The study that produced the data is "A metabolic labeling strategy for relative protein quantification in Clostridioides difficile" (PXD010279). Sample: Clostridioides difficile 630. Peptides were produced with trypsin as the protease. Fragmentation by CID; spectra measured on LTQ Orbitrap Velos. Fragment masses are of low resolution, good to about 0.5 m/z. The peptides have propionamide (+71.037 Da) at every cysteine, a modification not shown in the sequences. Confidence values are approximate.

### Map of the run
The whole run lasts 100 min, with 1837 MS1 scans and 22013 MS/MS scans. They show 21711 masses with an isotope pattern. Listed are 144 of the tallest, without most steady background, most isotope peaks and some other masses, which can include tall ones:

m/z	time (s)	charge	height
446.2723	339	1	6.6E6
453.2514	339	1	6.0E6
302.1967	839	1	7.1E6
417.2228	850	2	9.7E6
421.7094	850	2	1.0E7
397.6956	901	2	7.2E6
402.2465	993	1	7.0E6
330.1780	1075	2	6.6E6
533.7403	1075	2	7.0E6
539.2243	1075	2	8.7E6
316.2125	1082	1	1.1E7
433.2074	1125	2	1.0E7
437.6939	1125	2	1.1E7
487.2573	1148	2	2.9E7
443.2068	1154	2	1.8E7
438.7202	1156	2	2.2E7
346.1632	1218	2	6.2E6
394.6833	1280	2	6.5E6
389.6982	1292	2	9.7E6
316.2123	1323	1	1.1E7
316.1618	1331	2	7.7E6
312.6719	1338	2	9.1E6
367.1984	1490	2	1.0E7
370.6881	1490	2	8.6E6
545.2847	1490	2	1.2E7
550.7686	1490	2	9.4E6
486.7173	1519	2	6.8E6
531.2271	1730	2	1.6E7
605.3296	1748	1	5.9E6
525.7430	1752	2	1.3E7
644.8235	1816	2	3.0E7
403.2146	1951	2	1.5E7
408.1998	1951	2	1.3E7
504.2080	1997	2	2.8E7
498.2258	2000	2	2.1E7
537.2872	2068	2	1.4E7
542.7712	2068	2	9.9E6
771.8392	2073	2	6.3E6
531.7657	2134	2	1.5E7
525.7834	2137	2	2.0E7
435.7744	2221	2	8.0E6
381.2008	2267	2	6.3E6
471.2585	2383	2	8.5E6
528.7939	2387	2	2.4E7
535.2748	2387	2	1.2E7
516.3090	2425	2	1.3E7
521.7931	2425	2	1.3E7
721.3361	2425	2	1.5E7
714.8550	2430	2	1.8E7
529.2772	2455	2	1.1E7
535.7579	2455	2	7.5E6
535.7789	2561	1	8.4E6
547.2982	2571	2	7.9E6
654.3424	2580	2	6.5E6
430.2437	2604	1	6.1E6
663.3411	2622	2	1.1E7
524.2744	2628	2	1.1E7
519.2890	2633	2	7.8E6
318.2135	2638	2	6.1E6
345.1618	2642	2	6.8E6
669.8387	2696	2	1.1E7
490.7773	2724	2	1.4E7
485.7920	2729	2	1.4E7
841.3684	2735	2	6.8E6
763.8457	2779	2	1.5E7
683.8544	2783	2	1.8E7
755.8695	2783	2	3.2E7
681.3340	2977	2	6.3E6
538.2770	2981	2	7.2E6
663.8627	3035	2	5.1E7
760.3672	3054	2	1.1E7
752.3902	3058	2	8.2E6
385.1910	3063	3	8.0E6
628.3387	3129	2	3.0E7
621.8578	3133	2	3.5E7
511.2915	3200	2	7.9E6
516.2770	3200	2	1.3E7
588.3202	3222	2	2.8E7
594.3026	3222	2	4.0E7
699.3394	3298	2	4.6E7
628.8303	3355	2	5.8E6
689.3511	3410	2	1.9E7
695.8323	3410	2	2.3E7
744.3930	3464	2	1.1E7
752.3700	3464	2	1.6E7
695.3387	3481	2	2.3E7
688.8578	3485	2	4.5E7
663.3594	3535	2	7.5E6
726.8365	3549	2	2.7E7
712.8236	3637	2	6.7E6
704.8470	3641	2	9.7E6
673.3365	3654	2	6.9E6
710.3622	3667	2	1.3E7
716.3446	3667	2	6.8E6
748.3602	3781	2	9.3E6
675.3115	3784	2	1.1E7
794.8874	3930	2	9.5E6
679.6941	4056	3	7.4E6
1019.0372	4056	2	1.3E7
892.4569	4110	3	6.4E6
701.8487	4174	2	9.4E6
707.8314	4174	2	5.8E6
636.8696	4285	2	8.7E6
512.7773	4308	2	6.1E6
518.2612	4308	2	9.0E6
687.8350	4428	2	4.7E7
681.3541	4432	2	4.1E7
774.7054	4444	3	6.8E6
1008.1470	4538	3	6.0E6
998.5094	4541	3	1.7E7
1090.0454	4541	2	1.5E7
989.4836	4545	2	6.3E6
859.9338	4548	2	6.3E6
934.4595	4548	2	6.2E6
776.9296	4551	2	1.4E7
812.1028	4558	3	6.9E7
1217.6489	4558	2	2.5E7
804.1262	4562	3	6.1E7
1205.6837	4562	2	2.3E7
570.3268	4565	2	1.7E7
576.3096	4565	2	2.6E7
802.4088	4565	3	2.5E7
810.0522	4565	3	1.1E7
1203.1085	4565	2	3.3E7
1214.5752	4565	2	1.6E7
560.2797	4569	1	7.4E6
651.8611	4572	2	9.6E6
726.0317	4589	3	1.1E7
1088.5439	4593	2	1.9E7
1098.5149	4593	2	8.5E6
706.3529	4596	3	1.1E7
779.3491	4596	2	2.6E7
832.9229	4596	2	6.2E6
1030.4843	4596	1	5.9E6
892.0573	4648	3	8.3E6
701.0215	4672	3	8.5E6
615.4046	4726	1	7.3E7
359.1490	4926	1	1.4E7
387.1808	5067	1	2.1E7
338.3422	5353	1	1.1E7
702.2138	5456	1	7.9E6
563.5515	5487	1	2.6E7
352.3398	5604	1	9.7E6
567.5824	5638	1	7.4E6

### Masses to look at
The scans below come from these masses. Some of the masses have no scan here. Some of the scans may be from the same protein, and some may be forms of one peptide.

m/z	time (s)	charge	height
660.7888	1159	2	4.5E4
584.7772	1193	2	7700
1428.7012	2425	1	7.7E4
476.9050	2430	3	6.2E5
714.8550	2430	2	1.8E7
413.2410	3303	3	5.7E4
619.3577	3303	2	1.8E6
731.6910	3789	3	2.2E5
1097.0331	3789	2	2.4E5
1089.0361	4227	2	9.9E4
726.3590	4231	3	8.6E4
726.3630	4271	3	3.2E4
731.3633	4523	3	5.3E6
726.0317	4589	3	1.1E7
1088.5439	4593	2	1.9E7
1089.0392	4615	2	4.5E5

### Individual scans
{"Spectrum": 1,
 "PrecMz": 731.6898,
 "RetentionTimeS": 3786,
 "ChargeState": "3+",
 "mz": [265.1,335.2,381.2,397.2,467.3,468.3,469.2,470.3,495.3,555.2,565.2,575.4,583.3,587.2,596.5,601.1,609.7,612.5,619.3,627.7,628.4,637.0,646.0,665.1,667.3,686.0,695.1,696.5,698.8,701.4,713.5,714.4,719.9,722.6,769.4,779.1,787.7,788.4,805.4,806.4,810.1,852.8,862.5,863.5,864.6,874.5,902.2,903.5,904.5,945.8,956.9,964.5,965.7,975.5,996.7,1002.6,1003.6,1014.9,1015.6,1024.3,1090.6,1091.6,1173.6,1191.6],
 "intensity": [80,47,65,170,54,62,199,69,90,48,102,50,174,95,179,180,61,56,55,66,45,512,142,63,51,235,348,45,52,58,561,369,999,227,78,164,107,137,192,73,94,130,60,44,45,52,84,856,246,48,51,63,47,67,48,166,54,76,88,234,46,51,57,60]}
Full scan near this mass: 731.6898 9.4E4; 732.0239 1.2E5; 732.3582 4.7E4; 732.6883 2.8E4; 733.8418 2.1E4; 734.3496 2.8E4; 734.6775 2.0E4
Matched peaks: 575.4 = y5, 903.5 = y8 +N[Deamidated]NV, 1002.6 = y9 +V, 695.1 = y13^2, 619.3 = b5, 805.4 = b7 +SV, 862.5 = b8 +G, 1090.6 = b10 +LD, 1191.6 = b11 +T, 596.5 = b11^2, 646.0 = b12^2 +V, 810.1 = b15^2 +N[Deamidated]NV, 874.5 = b16^2 +E, 686.0 = y13-H2O^2, 779.1 = y15-H2O^2, 902.2 = y17-H2O^2, 587.2 = b11-H2O^2, 637.0 = b12-H2O^2, 601.1 = y11-H2O^2 or b5-H2O, 1024.3 = b19^2 or y19-NH3^2, 806.4 = b7 13C, 904.5 = y8 13C, 1003.6 = y9 13C
Likeliest peptide: ENEVM[Oxidation]SVGLDTVN[Deamidated]NVESLVK
Confidence: 0.75
Competing matches: ENEVM[Oxidation]SVGLDTVNN[Deamidated]VESLVK, 0.15
Too few site-determining ions to place the modification firmly.
Source protein: Aldehyde-alcohol dehydrogenase (adhE_1, A0AB74Q8D4)

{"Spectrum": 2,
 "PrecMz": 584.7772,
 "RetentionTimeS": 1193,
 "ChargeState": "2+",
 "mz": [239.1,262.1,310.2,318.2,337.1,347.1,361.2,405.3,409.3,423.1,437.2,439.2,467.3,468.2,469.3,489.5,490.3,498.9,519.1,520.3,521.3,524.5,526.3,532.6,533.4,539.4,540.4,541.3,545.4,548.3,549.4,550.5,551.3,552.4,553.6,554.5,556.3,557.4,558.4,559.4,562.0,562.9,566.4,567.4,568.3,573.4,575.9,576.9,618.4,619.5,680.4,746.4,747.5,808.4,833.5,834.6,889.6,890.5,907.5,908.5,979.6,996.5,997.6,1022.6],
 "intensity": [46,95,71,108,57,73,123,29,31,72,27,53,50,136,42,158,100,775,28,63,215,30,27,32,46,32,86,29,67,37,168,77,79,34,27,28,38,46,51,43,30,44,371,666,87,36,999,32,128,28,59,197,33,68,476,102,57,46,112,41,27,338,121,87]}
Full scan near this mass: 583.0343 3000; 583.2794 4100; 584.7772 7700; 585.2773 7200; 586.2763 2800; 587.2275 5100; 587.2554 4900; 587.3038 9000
Matched peaks: 262.1 = y2 +DK, 361.2 = y3 +V, 489.5 = y4 +Q, 618.4 = y5 +E, 746.4 = y6 +Q, 833.5 = y7 +S, 996.5 = y8 +Y, 498.9 = y8^2, 549.4 = y9^2 +T, 551.3 = b5, 680.4 = b6 +E, 808.4 = b7 +Q, 907.5 = b8 +V, 1022.6 = b9 +D, 979.6 = y8-NH3, 540.4 = y9-H2O^2, 318.2 = b3-H2O, 405.3 = b4-H2O, 533.4 = b5-H2O, 889.6 = b8-H2O, 575.9 = precursor-H2O^2, 552.4 = b5 13C, 619.5 = y5 13C, 747.5 = y6 13C, 834.6 = y7 13C, 908.5 = b8 13C, 997.6 = y8 13C
Likeliest peptide: ATYSQEQVDK
Confidence: 0.99
Source protein: Aldehyde-alcohol dehydrogenase (adhE_1, A0AB74Q8D4)

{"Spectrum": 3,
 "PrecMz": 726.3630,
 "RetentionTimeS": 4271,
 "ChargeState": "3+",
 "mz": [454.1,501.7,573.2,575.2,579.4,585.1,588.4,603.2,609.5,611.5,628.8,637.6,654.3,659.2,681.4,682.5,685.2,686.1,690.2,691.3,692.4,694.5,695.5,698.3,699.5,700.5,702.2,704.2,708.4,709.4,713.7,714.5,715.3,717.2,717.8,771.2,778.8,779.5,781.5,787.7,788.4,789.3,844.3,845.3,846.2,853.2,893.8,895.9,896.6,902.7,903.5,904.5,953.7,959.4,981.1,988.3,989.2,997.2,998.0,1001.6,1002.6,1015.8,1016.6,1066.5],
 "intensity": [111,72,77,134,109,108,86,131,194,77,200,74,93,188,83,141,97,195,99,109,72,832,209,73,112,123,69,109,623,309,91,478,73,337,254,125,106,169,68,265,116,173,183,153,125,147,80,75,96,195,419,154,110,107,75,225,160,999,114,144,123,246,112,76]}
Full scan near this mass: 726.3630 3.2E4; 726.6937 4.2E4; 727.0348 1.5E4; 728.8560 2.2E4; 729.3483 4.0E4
Matched peaks: 575.2 = y5, 903.5 = y8 +N[Deamidated]NV, 603.2 = b5, 690.2 = b6 +S, 789.3 = b7 +V, 959.4 = b9 +GL, 588.4 = b11^2 +DT, 454.1 = b4-H2O, 904.5 = y8 13C
Likeliest peptide: ENEVMSVGLDTVN[Deamidated]NVESLVK
Confidence: 0.70
Competing matches: ENEVMSVGLDTVNNVESLVK with an M+1 precursor, 0.15
Source protein: Aldehyde-alcohol dehydrogenase (adhE_1, A0AB74Q8D4)

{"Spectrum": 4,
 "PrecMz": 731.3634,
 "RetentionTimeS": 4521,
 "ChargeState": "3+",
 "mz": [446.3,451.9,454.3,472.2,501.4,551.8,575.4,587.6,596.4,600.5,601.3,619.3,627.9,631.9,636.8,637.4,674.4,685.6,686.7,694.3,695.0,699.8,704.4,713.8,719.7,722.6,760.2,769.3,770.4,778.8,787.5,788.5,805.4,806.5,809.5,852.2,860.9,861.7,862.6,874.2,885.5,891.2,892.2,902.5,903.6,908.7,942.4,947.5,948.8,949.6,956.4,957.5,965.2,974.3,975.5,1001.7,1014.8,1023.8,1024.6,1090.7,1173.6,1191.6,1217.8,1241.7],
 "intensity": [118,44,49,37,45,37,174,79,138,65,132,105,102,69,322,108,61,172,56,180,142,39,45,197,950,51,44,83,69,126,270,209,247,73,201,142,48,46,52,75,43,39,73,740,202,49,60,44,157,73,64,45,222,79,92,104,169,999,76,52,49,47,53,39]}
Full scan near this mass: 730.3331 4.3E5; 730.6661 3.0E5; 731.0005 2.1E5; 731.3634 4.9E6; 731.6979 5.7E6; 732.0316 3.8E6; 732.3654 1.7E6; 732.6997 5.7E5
Matched peaks: 446.3 = y4, 575.4 = y5 +E, 674.4 = y6 +V, 788.5 = y7 +N, 902.5 = y8 +N, 451.9 = y8^2, 1001.7 = y9 +V, 501.4 = y9^2, 551.8 = y10^2 +T, 1217.8 = y11 +D, 787.5 = y15^2, 860.9 = y16^2 +M[Oxidation], 472.2 = b4, 619.3 = b5 +M[Oxidation], 805.4 = b7 +SV, 975.5 = b9 +GL, 1191.6 = b11 +DT, 596.4 = b11^2, 809.5 = b15^2, 1023.8 = b19^2, 885.5 = y8-NH3, 685.6 = y13-H2O^2, 852.2 = y16-H2O^2, 454.3 = b4-H2O, 636.8 = b12-H2O^2, 965.2 = b18-H2O^2, 1014.8 = b19-H2O^2, 947.5 = a9, 806.5 = b7 13C, 903.6 = y8 13C
Likeliest peptide: ENEVM[Oxidation]SVGLDTVNNVESLVK
Confidence: 0.99
Source protein: Aldehyde-alcohol dehydrogenase (adhE_1, A0AB74Q8D4)

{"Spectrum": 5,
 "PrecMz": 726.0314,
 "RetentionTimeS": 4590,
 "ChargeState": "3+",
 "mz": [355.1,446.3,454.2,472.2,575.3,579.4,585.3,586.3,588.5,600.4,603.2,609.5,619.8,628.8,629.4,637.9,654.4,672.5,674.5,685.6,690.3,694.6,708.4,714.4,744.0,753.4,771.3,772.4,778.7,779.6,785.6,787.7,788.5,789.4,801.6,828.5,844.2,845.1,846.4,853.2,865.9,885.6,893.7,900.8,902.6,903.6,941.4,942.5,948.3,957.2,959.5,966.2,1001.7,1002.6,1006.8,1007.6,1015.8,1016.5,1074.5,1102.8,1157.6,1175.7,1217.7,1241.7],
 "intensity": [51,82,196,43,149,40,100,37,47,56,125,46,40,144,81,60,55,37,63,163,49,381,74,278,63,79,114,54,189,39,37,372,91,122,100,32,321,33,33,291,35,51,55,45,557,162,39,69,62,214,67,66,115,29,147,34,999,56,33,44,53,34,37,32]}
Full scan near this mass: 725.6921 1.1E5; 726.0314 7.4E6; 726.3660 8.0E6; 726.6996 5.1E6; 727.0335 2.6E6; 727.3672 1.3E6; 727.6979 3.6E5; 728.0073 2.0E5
Against scan 4, the neutral mass is about 16.00 Da lighter. Shared peaks include that scan's y4, y5, y6, y7, y8, y9, y11 and y15^2. Shifted by that mass, divided by the ion's charge: that scan's b5 to 603.2, b7 to 789.4, b9 to 959.5, b11 to 1175.7, b11^2 to 588.5.
Matched peaks: 446.3 = y4, 575.3 = y5 +E, 674.5 = y6 +V, 788.5 = y7 +N, 902.6 = y8 +N, 1001.7 = y9 +V, 1102.8 = y10 +T, 1217.7 = y11 +D, 609.5 = y11^2, 694.6 = y13^2 +GL, 744.0 = y14^2 +V, 787.7 = y15^2 +S, 853.2 = y16^2 +M, 472.2 = b4, 603.2 = b5 +M, 690.3 = b6 +S, 789.4 = b7 +V, 846.4 = b8 +G, 959.5 = b9 +L, 1074.5 = b10 +D, 1175.7 = b11 +T, 588.5 = b11^2, 637.9 = b12^2 +V, 801.6 = b15^2 +NNV, 865.9 = b16^2 +E, 1015.8 = b19^2 +SLV, 844.2 = y16-H2O^2, 454.2 = b4-H2O, 585.3 = b5-H2O, 828.5 = b8-H2O, 942.5 = b9-NH3, 1157.6 = b11-H2O, 628.8 = b12-H2O^2, 957.2 = b18-H2O^2, 1006.8 = b19-H2O^2, 903.6 = y8 13C, 1002.6 = y9 13C
Likeliest peptide: ENEVMSVGLDTVNNVESLVK
Confidence: 0.99
Source protein: Aldehyde-alcohol dehydrogenase (adhE_1, A0AB74Q8D4)

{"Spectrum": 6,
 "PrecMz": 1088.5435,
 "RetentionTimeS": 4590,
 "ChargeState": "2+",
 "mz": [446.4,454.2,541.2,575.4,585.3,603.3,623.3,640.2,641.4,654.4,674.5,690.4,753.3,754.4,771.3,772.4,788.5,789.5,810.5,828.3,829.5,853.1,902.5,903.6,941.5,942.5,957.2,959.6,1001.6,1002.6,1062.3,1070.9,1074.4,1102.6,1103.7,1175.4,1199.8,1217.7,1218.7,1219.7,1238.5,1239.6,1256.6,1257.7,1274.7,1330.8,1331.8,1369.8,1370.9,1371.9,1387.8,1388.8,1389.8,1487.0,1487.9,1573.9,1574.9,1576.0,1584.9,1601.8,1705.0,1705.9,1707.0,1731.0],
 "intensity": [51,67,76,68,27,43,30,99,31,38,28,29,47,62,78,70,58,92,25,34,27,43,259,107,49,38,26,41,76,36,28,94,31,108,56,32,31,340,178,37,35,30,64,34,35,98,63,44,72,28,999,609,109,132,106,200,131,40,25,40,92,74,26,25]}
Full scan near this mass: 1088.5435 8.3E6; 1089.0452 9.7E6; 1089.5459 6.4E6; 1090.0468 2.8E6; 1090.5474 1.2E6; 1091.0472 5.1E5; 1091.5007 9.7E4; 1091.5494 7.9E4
The same neutral mass as scan 5, in a different charge state and at about the same time. Shared peaks include that scan's y4, y6, y7, y8, y9, y10, y11 and y16^2.
Matched peaks: 446.4 = y4, 674.5 = y6 +VE, 788.5 = y7 +N, 902.5 = y8 +N, 1001.6 = y9 +V, 1102.6 = y10 +T, 1217.7 = y11 +D, 1330.8 = y12 +L, 1387.8 = y13 +G, 1487.0 = y14 +V, 1573.9 = y15 +S, 1705.0 = y16 +M, 853.1 = y16^2, 603.3 = b5, 690.4 = b6 +S, 789.5 = b7 +V, 959.6 = b9 +GL, 1074.4 = b10 +D, 1175.4 = b11 +T, 1274.7 = b12 +V, 1601.8 = b15 +NNV, 1731.0 = b16 +E, 1199.8 = y11-H2O, 1369.8 = y13-H2O, 454.2 = b4-H2O, 585.3 = b5-H2O, 771.3 = b7-H2O, 828.3 = b8-H2O, 941.5 = b9-H2O, 1256.6 = b12-H2O, 1584.9 = b15-NH3, 903.6 = y8 13C, 1002.6 = y9 13C, 1103.7 = y10 13C, 1218.7 = y11 13C, 1331.8 = y12 13C, 1388.8 = y13 13C, 1487.9 = y14 13C, 1574.9 = y15 13C, 1705.9 = y16 13C
Likeliest peptide: ENEVMSVGLDTVNNVESLVK
Confidence: 0.99
Source protein: Aldehyde-alcohol dehydrogenase (adhE_1, A0AB74Q8D4)

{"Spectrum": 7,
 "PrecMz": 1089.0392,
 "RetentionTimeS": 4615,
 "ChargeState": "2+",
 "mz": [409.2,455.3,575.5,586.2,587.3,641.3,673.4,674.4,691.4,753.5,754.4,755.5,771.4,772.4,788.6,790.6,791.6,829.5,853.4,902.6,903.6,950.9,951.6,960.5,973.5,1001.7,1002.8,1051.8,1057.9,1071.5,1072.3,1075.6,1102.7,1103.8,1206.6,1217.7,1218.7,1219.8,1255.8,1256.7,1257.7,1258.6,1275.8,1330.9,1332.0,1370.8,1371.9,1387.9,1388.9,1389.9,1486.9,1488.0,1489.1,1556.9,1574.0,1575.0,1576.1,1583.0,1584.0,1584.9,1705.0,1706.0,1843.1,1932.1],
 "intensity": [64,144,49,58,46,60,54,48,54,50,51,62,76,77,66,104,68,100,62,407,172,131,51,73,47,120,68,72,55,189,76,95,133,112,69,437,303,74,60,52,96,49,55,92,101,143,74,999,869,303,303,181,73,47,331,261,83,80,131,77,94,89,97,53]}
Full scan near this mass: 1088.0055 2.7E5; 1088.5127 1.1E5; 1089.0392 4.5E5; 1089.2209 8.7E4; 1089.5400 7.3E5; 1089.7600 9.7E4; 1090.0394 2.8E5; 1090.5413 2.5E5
Against scan 6, this peptide measures about 0.99 Da heavier. Shared peaks include scan 6's y9, y10, y11, y12, y13, y14, y15 and y16.
Matched peaks: 575.5 = y5, 788.6 = y7 +NV, 902.6 = y8 +N, 1001.7 = y9 +V, 1102.7 = y10 +T, 1217.7 = y11 +D, 1330.9 = y12 +L, 1387.9 = y13 +G, 1486.9 = y14 +V, 1574.0 = y15 +S, 1705.0 = y16 +M, 691.4 = b6, 790.6 = b7 +V, 960.5 = b9 +GL, 1075.6 = b10 +D, 1275.8 = b12 +TV, 1932.1 = b18, 1370.8 = y13-NH3, 1556.9 = y15-NH3, 455.3 = b4-H2O, 586.2 = b5-H2O, 673.4 = b6-H2O, 772.4 = b7-H2O, 829.5 = b8-H2O, 1257.7 = b12-H2O, 791.6 = b7 13C, 903.6 = y8 13C, 1002.8 = y9 13C, 1103.8 = y10 13C, 1218.7 = y11 13C, 1388.9 = y13 13C, 1488.0 = y14 13C, 1575.0 = y15 13C, 1706.0 = y16 13C
Likeliest peptide: EN[Deamidated]EVMSVGLDTVNNVESLVK
Confidence: 0.90
Source protein: Aldehyde-alcohol dehydrogenase (adhE_1, A0AB74Q8D4)

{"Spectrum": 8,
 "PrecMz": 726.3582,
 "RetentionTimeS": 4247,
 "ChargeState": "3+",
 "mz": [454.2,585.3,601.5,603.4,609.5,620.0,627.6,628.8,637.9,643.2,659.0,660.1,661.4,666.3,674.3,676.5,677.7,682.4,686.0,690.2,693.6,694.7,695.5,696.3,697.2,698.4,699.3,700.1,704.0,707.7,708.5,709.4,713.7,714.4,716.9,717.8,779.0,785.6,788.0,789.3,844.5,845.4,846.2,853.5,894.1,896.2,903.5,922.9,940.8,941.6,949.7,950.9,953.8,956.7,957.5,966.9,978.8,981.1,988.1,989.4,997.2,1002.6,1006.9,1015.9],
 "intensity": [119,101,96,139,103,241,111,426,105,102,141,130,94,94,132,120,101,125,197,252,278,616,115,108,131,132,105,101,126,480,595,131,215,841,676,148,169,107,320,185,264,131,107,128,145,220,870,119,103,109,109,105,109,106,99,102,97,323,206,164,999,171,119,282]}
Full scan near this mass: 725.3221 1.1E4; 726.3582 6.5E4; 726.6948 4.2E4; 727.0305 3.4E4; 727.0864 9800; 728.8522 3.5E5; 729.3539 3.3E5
Against scan 6, the neutral mass is about 0.98 Da heavier. Shared peaks include that scan's b6, y6 and y16^2.
Matched peaks: 674.3 = y6, 903.5 = y8 +NN[Deamidated], 1002.6 = y9 +V, 666.3 = y12^2 +LDT, 788.0 = y15^2 +SVG, 853.5 = y16^2 +M, 690.2 = b6, 637.9 = b12^2, 628.8 = b12-H2O^2, 694.7 = b13^2 or y13^2, 789.3 = y7 or b7
Likeliest peptide: ENEVMSVGLDTVNN[Deamidated]VESLVK
Confidence: 0.50
Competing matches: ENEVMSVGLDTVN[Deamidated]NVESLVK, 0.40
Too few site-determining ions to place the modification firmly.
Source protein: Aldehyde-alcohol dehydrogenase (adhE_1, A0AB74Q8D4)

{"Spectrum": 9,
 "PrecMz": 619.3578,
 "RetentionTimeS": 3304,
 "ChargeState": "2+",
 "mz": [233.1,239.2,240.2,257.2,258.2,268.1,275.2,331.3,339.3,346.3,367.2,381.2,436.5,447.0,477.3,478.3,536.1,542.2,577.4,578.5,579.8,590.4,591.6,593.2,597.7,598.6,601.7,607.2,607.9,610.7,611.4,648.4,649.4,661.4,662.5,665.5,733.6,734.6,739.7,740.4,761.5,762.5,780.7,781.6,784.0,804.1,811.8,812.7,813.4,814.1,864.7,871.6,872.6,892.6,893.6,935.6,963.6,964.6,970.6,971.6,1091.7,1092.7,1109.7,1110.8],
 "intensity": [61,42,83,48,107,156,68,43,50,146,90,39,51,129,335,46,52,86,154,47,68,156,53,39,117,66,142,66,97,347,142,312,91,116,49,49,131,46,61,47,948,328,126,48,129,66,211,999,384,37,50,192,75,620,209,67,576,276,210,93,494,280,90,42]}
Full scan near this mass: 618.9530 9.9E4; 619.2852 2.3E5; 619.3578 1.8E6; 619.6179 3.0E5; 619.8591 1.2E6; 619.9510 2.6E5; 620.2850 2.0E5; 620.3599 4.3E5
Matched peaks: 275.2 = y2 +QK, 346.3 = y3 +A, 477.3 = y4 +M, 590.4 = y5 +I, 661.4 = y6 +A, 331.3 = y6^2, 871.6 = y8 +PL, 970.6 = y9 +V, 268.1 = b2 +[Gln->pyro-Glu]-QR, 367.2 = b3 +V, 577.4 = b5 +PL, 648.4 = b6 +A, 761.5 = b7 +I, 892.6 = b8 +M, 447.0 = b8^2, 963.6 = b9 +A, 1091.7 = b10 +Q, 257.2 = y2-H2O, 258.2 = y2-NH3, 1109.7 = y10-NH3, 240.2 = a2, 339.3 = a3, 935.6 = a9, 610.7 = precursor-H2O^2, 478.3 = y4 13C, 578.5 = b5 13C, 591.6 = y5 13C, 649.4 = b6 13C, 662.5 = y6 13C, 762.5 = b7 13C, 872.6 = y8 13C, 893.6 = b8 13C, 964.6 = b9 13C, 971.6 = y9 13C, 1092.7 = b10 13C, 1110.8 = y10-NH3 13C
Likeliest peptide: [Gln->pyro-Glu]-QRVPLAIMAQK
Confidence: 0.99
Source protein: Aldehyde-alcohol dehydrogenase (adhE_1, A0AB74Q8D4)

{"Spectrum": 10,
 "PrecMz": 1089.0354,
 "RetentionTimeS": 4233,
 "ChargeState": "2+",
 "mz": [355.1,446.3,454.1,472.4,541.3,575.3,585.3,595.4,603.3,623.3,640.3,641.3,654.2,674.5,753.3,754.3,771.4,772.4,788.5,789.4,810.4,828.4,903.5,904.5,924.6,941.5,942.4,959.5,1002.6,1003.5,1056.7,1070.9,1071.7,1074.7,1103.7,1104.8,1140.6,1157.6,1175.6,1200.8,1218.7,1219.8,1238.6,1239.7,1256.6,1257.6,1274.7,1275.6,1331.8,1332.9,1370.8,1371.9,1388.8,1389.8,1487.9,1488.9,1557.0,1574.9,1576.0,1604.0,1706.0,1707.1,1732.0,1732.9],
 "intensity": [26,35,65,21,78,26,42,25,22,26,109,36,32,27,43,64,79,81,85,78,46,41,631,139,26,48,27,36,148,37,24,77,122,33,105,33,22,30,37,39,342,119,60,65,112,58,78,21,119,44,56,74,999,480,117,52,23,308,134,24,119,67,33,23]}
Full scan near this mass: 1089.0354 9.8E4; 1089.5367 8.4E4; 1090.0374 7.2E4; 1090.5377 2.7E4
Compared with scan 6, this peptide measures about 0.98 Da heavier. Shared peaks include that scan's b7, b9, b10, b11, b12, y4, y6 and y7.
Matched peaks: 446.3 = y4, 674.5 = y6 +VE, 788.5 = y7 +N, 903.5 = y8 +N[Deamidated], 1002.6 = y9 +V, 1103.7 = y10 +T, 1218.7 = y11 +D, 1331.8 = y12 +L, 1388.8 = y13 +G, 1487.9 = y14 +V, 1574.9 = y15 +S, 1706.0 = y16 +M, 472.4 = b4, 603.3 = b5 +M, 789.4 = b7 +SV, 959.5 = b9 +GL, 1074.7 = b10 +D, 1175.6 = b11 +T, 1274.7 = b12 +V, 1200.8 = y11-H2O, 1370.8 = y13-H2O, 1557.0 = y15-H2O, 585.3 = b5-H2O, 771.4 = b7-H2O, 772.4 = b7-NH3, 828.4 = b8-H2O, 941.5 = b9-H2O, 1056.7 = b10-H2O, 1157.6 = b11-H2O, 1256.6 = b12-H2O, 904.5 = y8 13C, 1003.5 = y9 13C, 1104.8 = y10 13C, 1219.8 = y11 13C, 1275.6 = b12 13C, 1332.9 = y12 13C, 1389.8 = y13 13C, 1488.9 = y14 13C, 1576.0 = y15 13C, 1707.1 = y16 13C
Likeliest peptide: ENEVMSVGLDTVN[Deamidated]NVESLVK
Confidence: 0.98
Source protein: Aldehyde-alcohol dehydrogenase (adhE_1, A0AB74Q8D4)

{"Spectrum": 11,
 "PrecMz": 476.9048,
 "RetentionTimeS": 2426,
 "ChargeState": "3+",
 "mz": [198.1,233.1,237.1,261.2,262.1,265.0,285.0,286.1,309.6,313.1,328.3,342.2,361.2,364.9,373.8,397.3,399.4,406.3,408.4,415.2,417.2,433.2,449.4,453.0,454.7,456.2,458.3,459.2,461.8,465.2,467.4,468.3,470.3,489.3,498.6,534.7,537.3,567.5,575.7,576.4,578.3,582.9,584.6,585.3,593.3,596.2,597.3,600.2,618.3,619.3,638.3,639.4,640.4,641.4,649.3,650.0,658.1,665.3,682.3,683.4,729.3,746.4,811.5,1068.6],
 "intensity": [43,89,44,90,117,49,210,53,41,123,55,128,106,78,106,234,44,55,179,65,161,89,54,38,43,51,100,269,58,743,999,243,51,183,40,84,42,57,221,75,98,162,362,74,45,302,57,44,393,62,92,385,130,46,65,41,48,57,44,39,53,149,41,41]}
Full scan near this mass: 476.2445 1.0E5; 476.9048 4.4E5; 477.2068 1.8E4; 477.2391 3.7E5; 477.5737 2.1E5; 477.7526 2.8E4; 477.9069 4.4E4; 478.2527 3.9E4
Compared with scan 2, the neutral mass is about 260.15 Da heavier. The peaks in common include scan 2's y2, y3, y4, y5, y6 and y8^2.
Matched peaks: 262.1 = y2 +DK, 361.2 = y3 +V, 489.3 = y4 +Q, 618.3 = y5 +E, 746.4 = y6 +Q, 373.8 = y6^2, 417.2 = y7^2 +S, 498.6 = y8^2 +Y, 261.2 = b2 +IF, 433.2 = b4 +AT, 596.2 = b5 +Y, 342.2 = b6^2 +S, 406.3 = b7^2 +Q, 534.7 = b9^2 +EQ, 600.2 = y5-H2O, 729.3 = y6-NH3, 415.2 = b4-H2O, 578.3 = b5-H2O, 665.3 = b6-H2O, 397.3 = b7-H2O^2, 461.8 = b8-H2O^2, 233.1 = a2, 584.6 = b10^2 or y10^2, 597.3 = b5 13C, 619.3 = y5 13C
Likeliest peptide: IFATYSQEQVDK
Confidence: 0.99
Source protein: Aldehyde-alcohol dehydrogenase (adhE_1, A0AB74Q8D4)

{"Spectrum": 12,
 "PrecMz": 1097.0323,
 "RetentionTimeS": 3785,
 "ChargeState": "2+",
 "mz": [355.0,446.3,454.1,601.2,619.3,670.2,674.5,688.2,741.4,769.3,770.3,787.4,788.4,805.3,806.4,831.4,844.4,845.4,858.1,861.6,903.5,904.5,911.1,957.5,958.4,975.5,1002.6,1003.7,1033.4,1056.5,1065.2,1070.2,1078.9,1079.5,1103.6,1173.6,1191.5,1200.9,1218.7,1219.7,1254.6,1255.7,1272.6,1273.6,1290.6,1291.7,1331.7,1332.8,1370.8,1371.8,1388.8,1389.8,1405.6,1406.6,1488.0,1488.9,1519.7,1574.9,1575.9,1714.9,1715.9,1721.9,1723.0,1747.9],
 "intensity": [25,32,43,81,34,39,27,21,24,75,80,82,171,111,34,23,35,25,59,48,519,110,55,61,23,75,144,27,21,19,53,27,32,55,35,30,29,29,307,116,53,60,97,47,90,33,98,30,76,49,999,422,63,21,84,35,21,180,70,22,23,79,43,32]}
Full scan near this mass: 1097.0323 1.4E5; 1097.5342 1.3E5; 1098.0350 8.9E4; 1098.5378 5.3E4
Compared with scan 4, this peptide measures about 0.98 Da heavier. Shared peaks include scan 4's b5, b7, b9, b11, y4 and y6.
Matched peaks: 446.3 = y4, 674.5 = y6 +VE, 903.5 = y8 +N[Deamidated]N, 1002.6 = y9 +V, 1103.6 = y10 +T, 1218.7 = y11 +D, 1331.7 = y12 +L, 1388.8 = y13 +G, 1488.0 = y14 +V, 1574.9 = y15 +S, 1721.9 = y16 +M[Oxidation], 861.6 = y16^2, 911.1 = y17^2 +V, 619.3 = b5, 805.3 = b7 +SV, 975.5 = b9 +GL, 1191.5 = b11 +DT, 1290.6 = b12 +V, 1405.6 = b13 +N[Deamidated], 1519.7 = b14 +N, 1747.9 = b16 +VE, 1370.8 = y13-H2O, 454.1 = b4-H2O, 601.2 = b5-H2O, 688.2 = b6-H2O, 787.4 = b7-H2O, 844.4 = b8-H2O, 957.5 = b9-H2O, 1173.6 = b11-H2O, 1272.6 = b12-H2O, 788.4 = y7 or b7-NH3, 806.4 = b7 13C, 904.5 = y8 13C, 1003.7 = y9 13C, 1219.7 = y11 13C, 1291.7 = b12 13C, 1332.8 = y12 13C, 1389.8 = y13 13C, 1406.6 = b13 13C, 1488.9 = y14 13C, 1575.9 = y15 13C, 1723.0 = y16 13C
Likeliest peptide: ENEVM[Oxidation]SVGLDTVN[Deamidated]NVESLVK
Confidence: 0.95
Source protein: Aldehyde-alcohol dehydrogenase (adhE_1, A0AB74Q8D4)

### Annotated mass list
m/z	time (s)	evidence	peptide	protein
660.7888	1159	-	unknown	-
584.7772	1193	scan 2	ATYSQEQVDK	Aldehyde-alcohol dehydrogenase (A0AB74Q8D4)
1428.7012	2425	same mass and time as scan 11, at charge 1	IFATYSQEQVDK	Aldehyde-alcohol dehydrogenase (A0AB74Q8D4)
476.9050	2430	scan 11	IFATYSQEQVDK	Aldehyde-alcohol dehydrogenase (A0AB74Q8D4)
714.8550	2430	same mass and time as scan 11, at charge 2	IFATYSQEQVDK	Aldehyde-alcohol dehydrogenase (A0AB74Q8D4)
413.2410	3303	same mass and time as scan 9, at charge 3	[Gln->pyro-Glu]-QRVPLAIMAQK	Aldehyde-alcohol dehydrogenase (A0AB74Q8D4)
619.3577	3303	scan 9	[Gln->pyro-Glu]-QRVPLAIMAQK	Aldehyde-alcohol dehydrogenase (A0AB74Q8D4)
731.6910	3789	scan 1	ENEVM[Oxidation]SVGLDTVN[Deamidated]NVESLVK (site uncertain)	Aldehyde-alcohol dehydrogenase (A0AB74Q8D4)
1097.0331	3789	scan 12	ENEVM[Oxidation]SVGLDTVN[Deamidated]NVESLVK	Aldehyde-alcohol dehydrogenase (A0AB74Q8D4)
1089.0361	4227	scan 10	ENEVMSVGLDTVN[Deamidated]NVESLVK	Aldehyde-alcohol dehydrogenase (A0AB74Q8D4)
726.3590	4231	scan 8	ENEVMSVGLDTVNN[Deamidated]VESLVK (site uncertain)	Aldehyde-alcohol dehydrogenase (A0AB74Q8D4)
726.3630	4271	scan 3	ENEVMSVGLDTVN[Deamidated]NVESLVK (modification uncertain)	Aldehyde-alcohol dehydrogenase (A0AB74Q8D4)
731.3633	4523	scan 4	ENEVM[Oxidation]SVGLDTVNNVESLVK	Aldehyde-alcohol dehydrogenase (A0AB74Q8D4)
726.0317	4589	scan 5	ENEVMSVGLDTVNNVESLVK	Aldehyde-alcohol dehydrogenase (A0AB74Q8D4)
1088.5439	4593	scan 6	ENEVMSVGLDTVNNVESLVK	Aldehyde-alcohol dehydrogenase (A0AB74Q8D4)
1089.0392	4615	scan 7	EN[Deamidated]EVMSVGLDTVNNVESLVK	Aldehyde-alcohol dehydrogenase (A0AB74Q8D4)

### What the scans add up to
- Scans 1, 2, 3, 4, 5, 6, 7, 8, 9, 10, 11 and 12: 4 peptides of Aldehyde-alcohol dehydrogenase (adhE_1, A0AB74Q8D4). These scans cover residues 14-33, 44-55 and 67-77 of its 884 residues.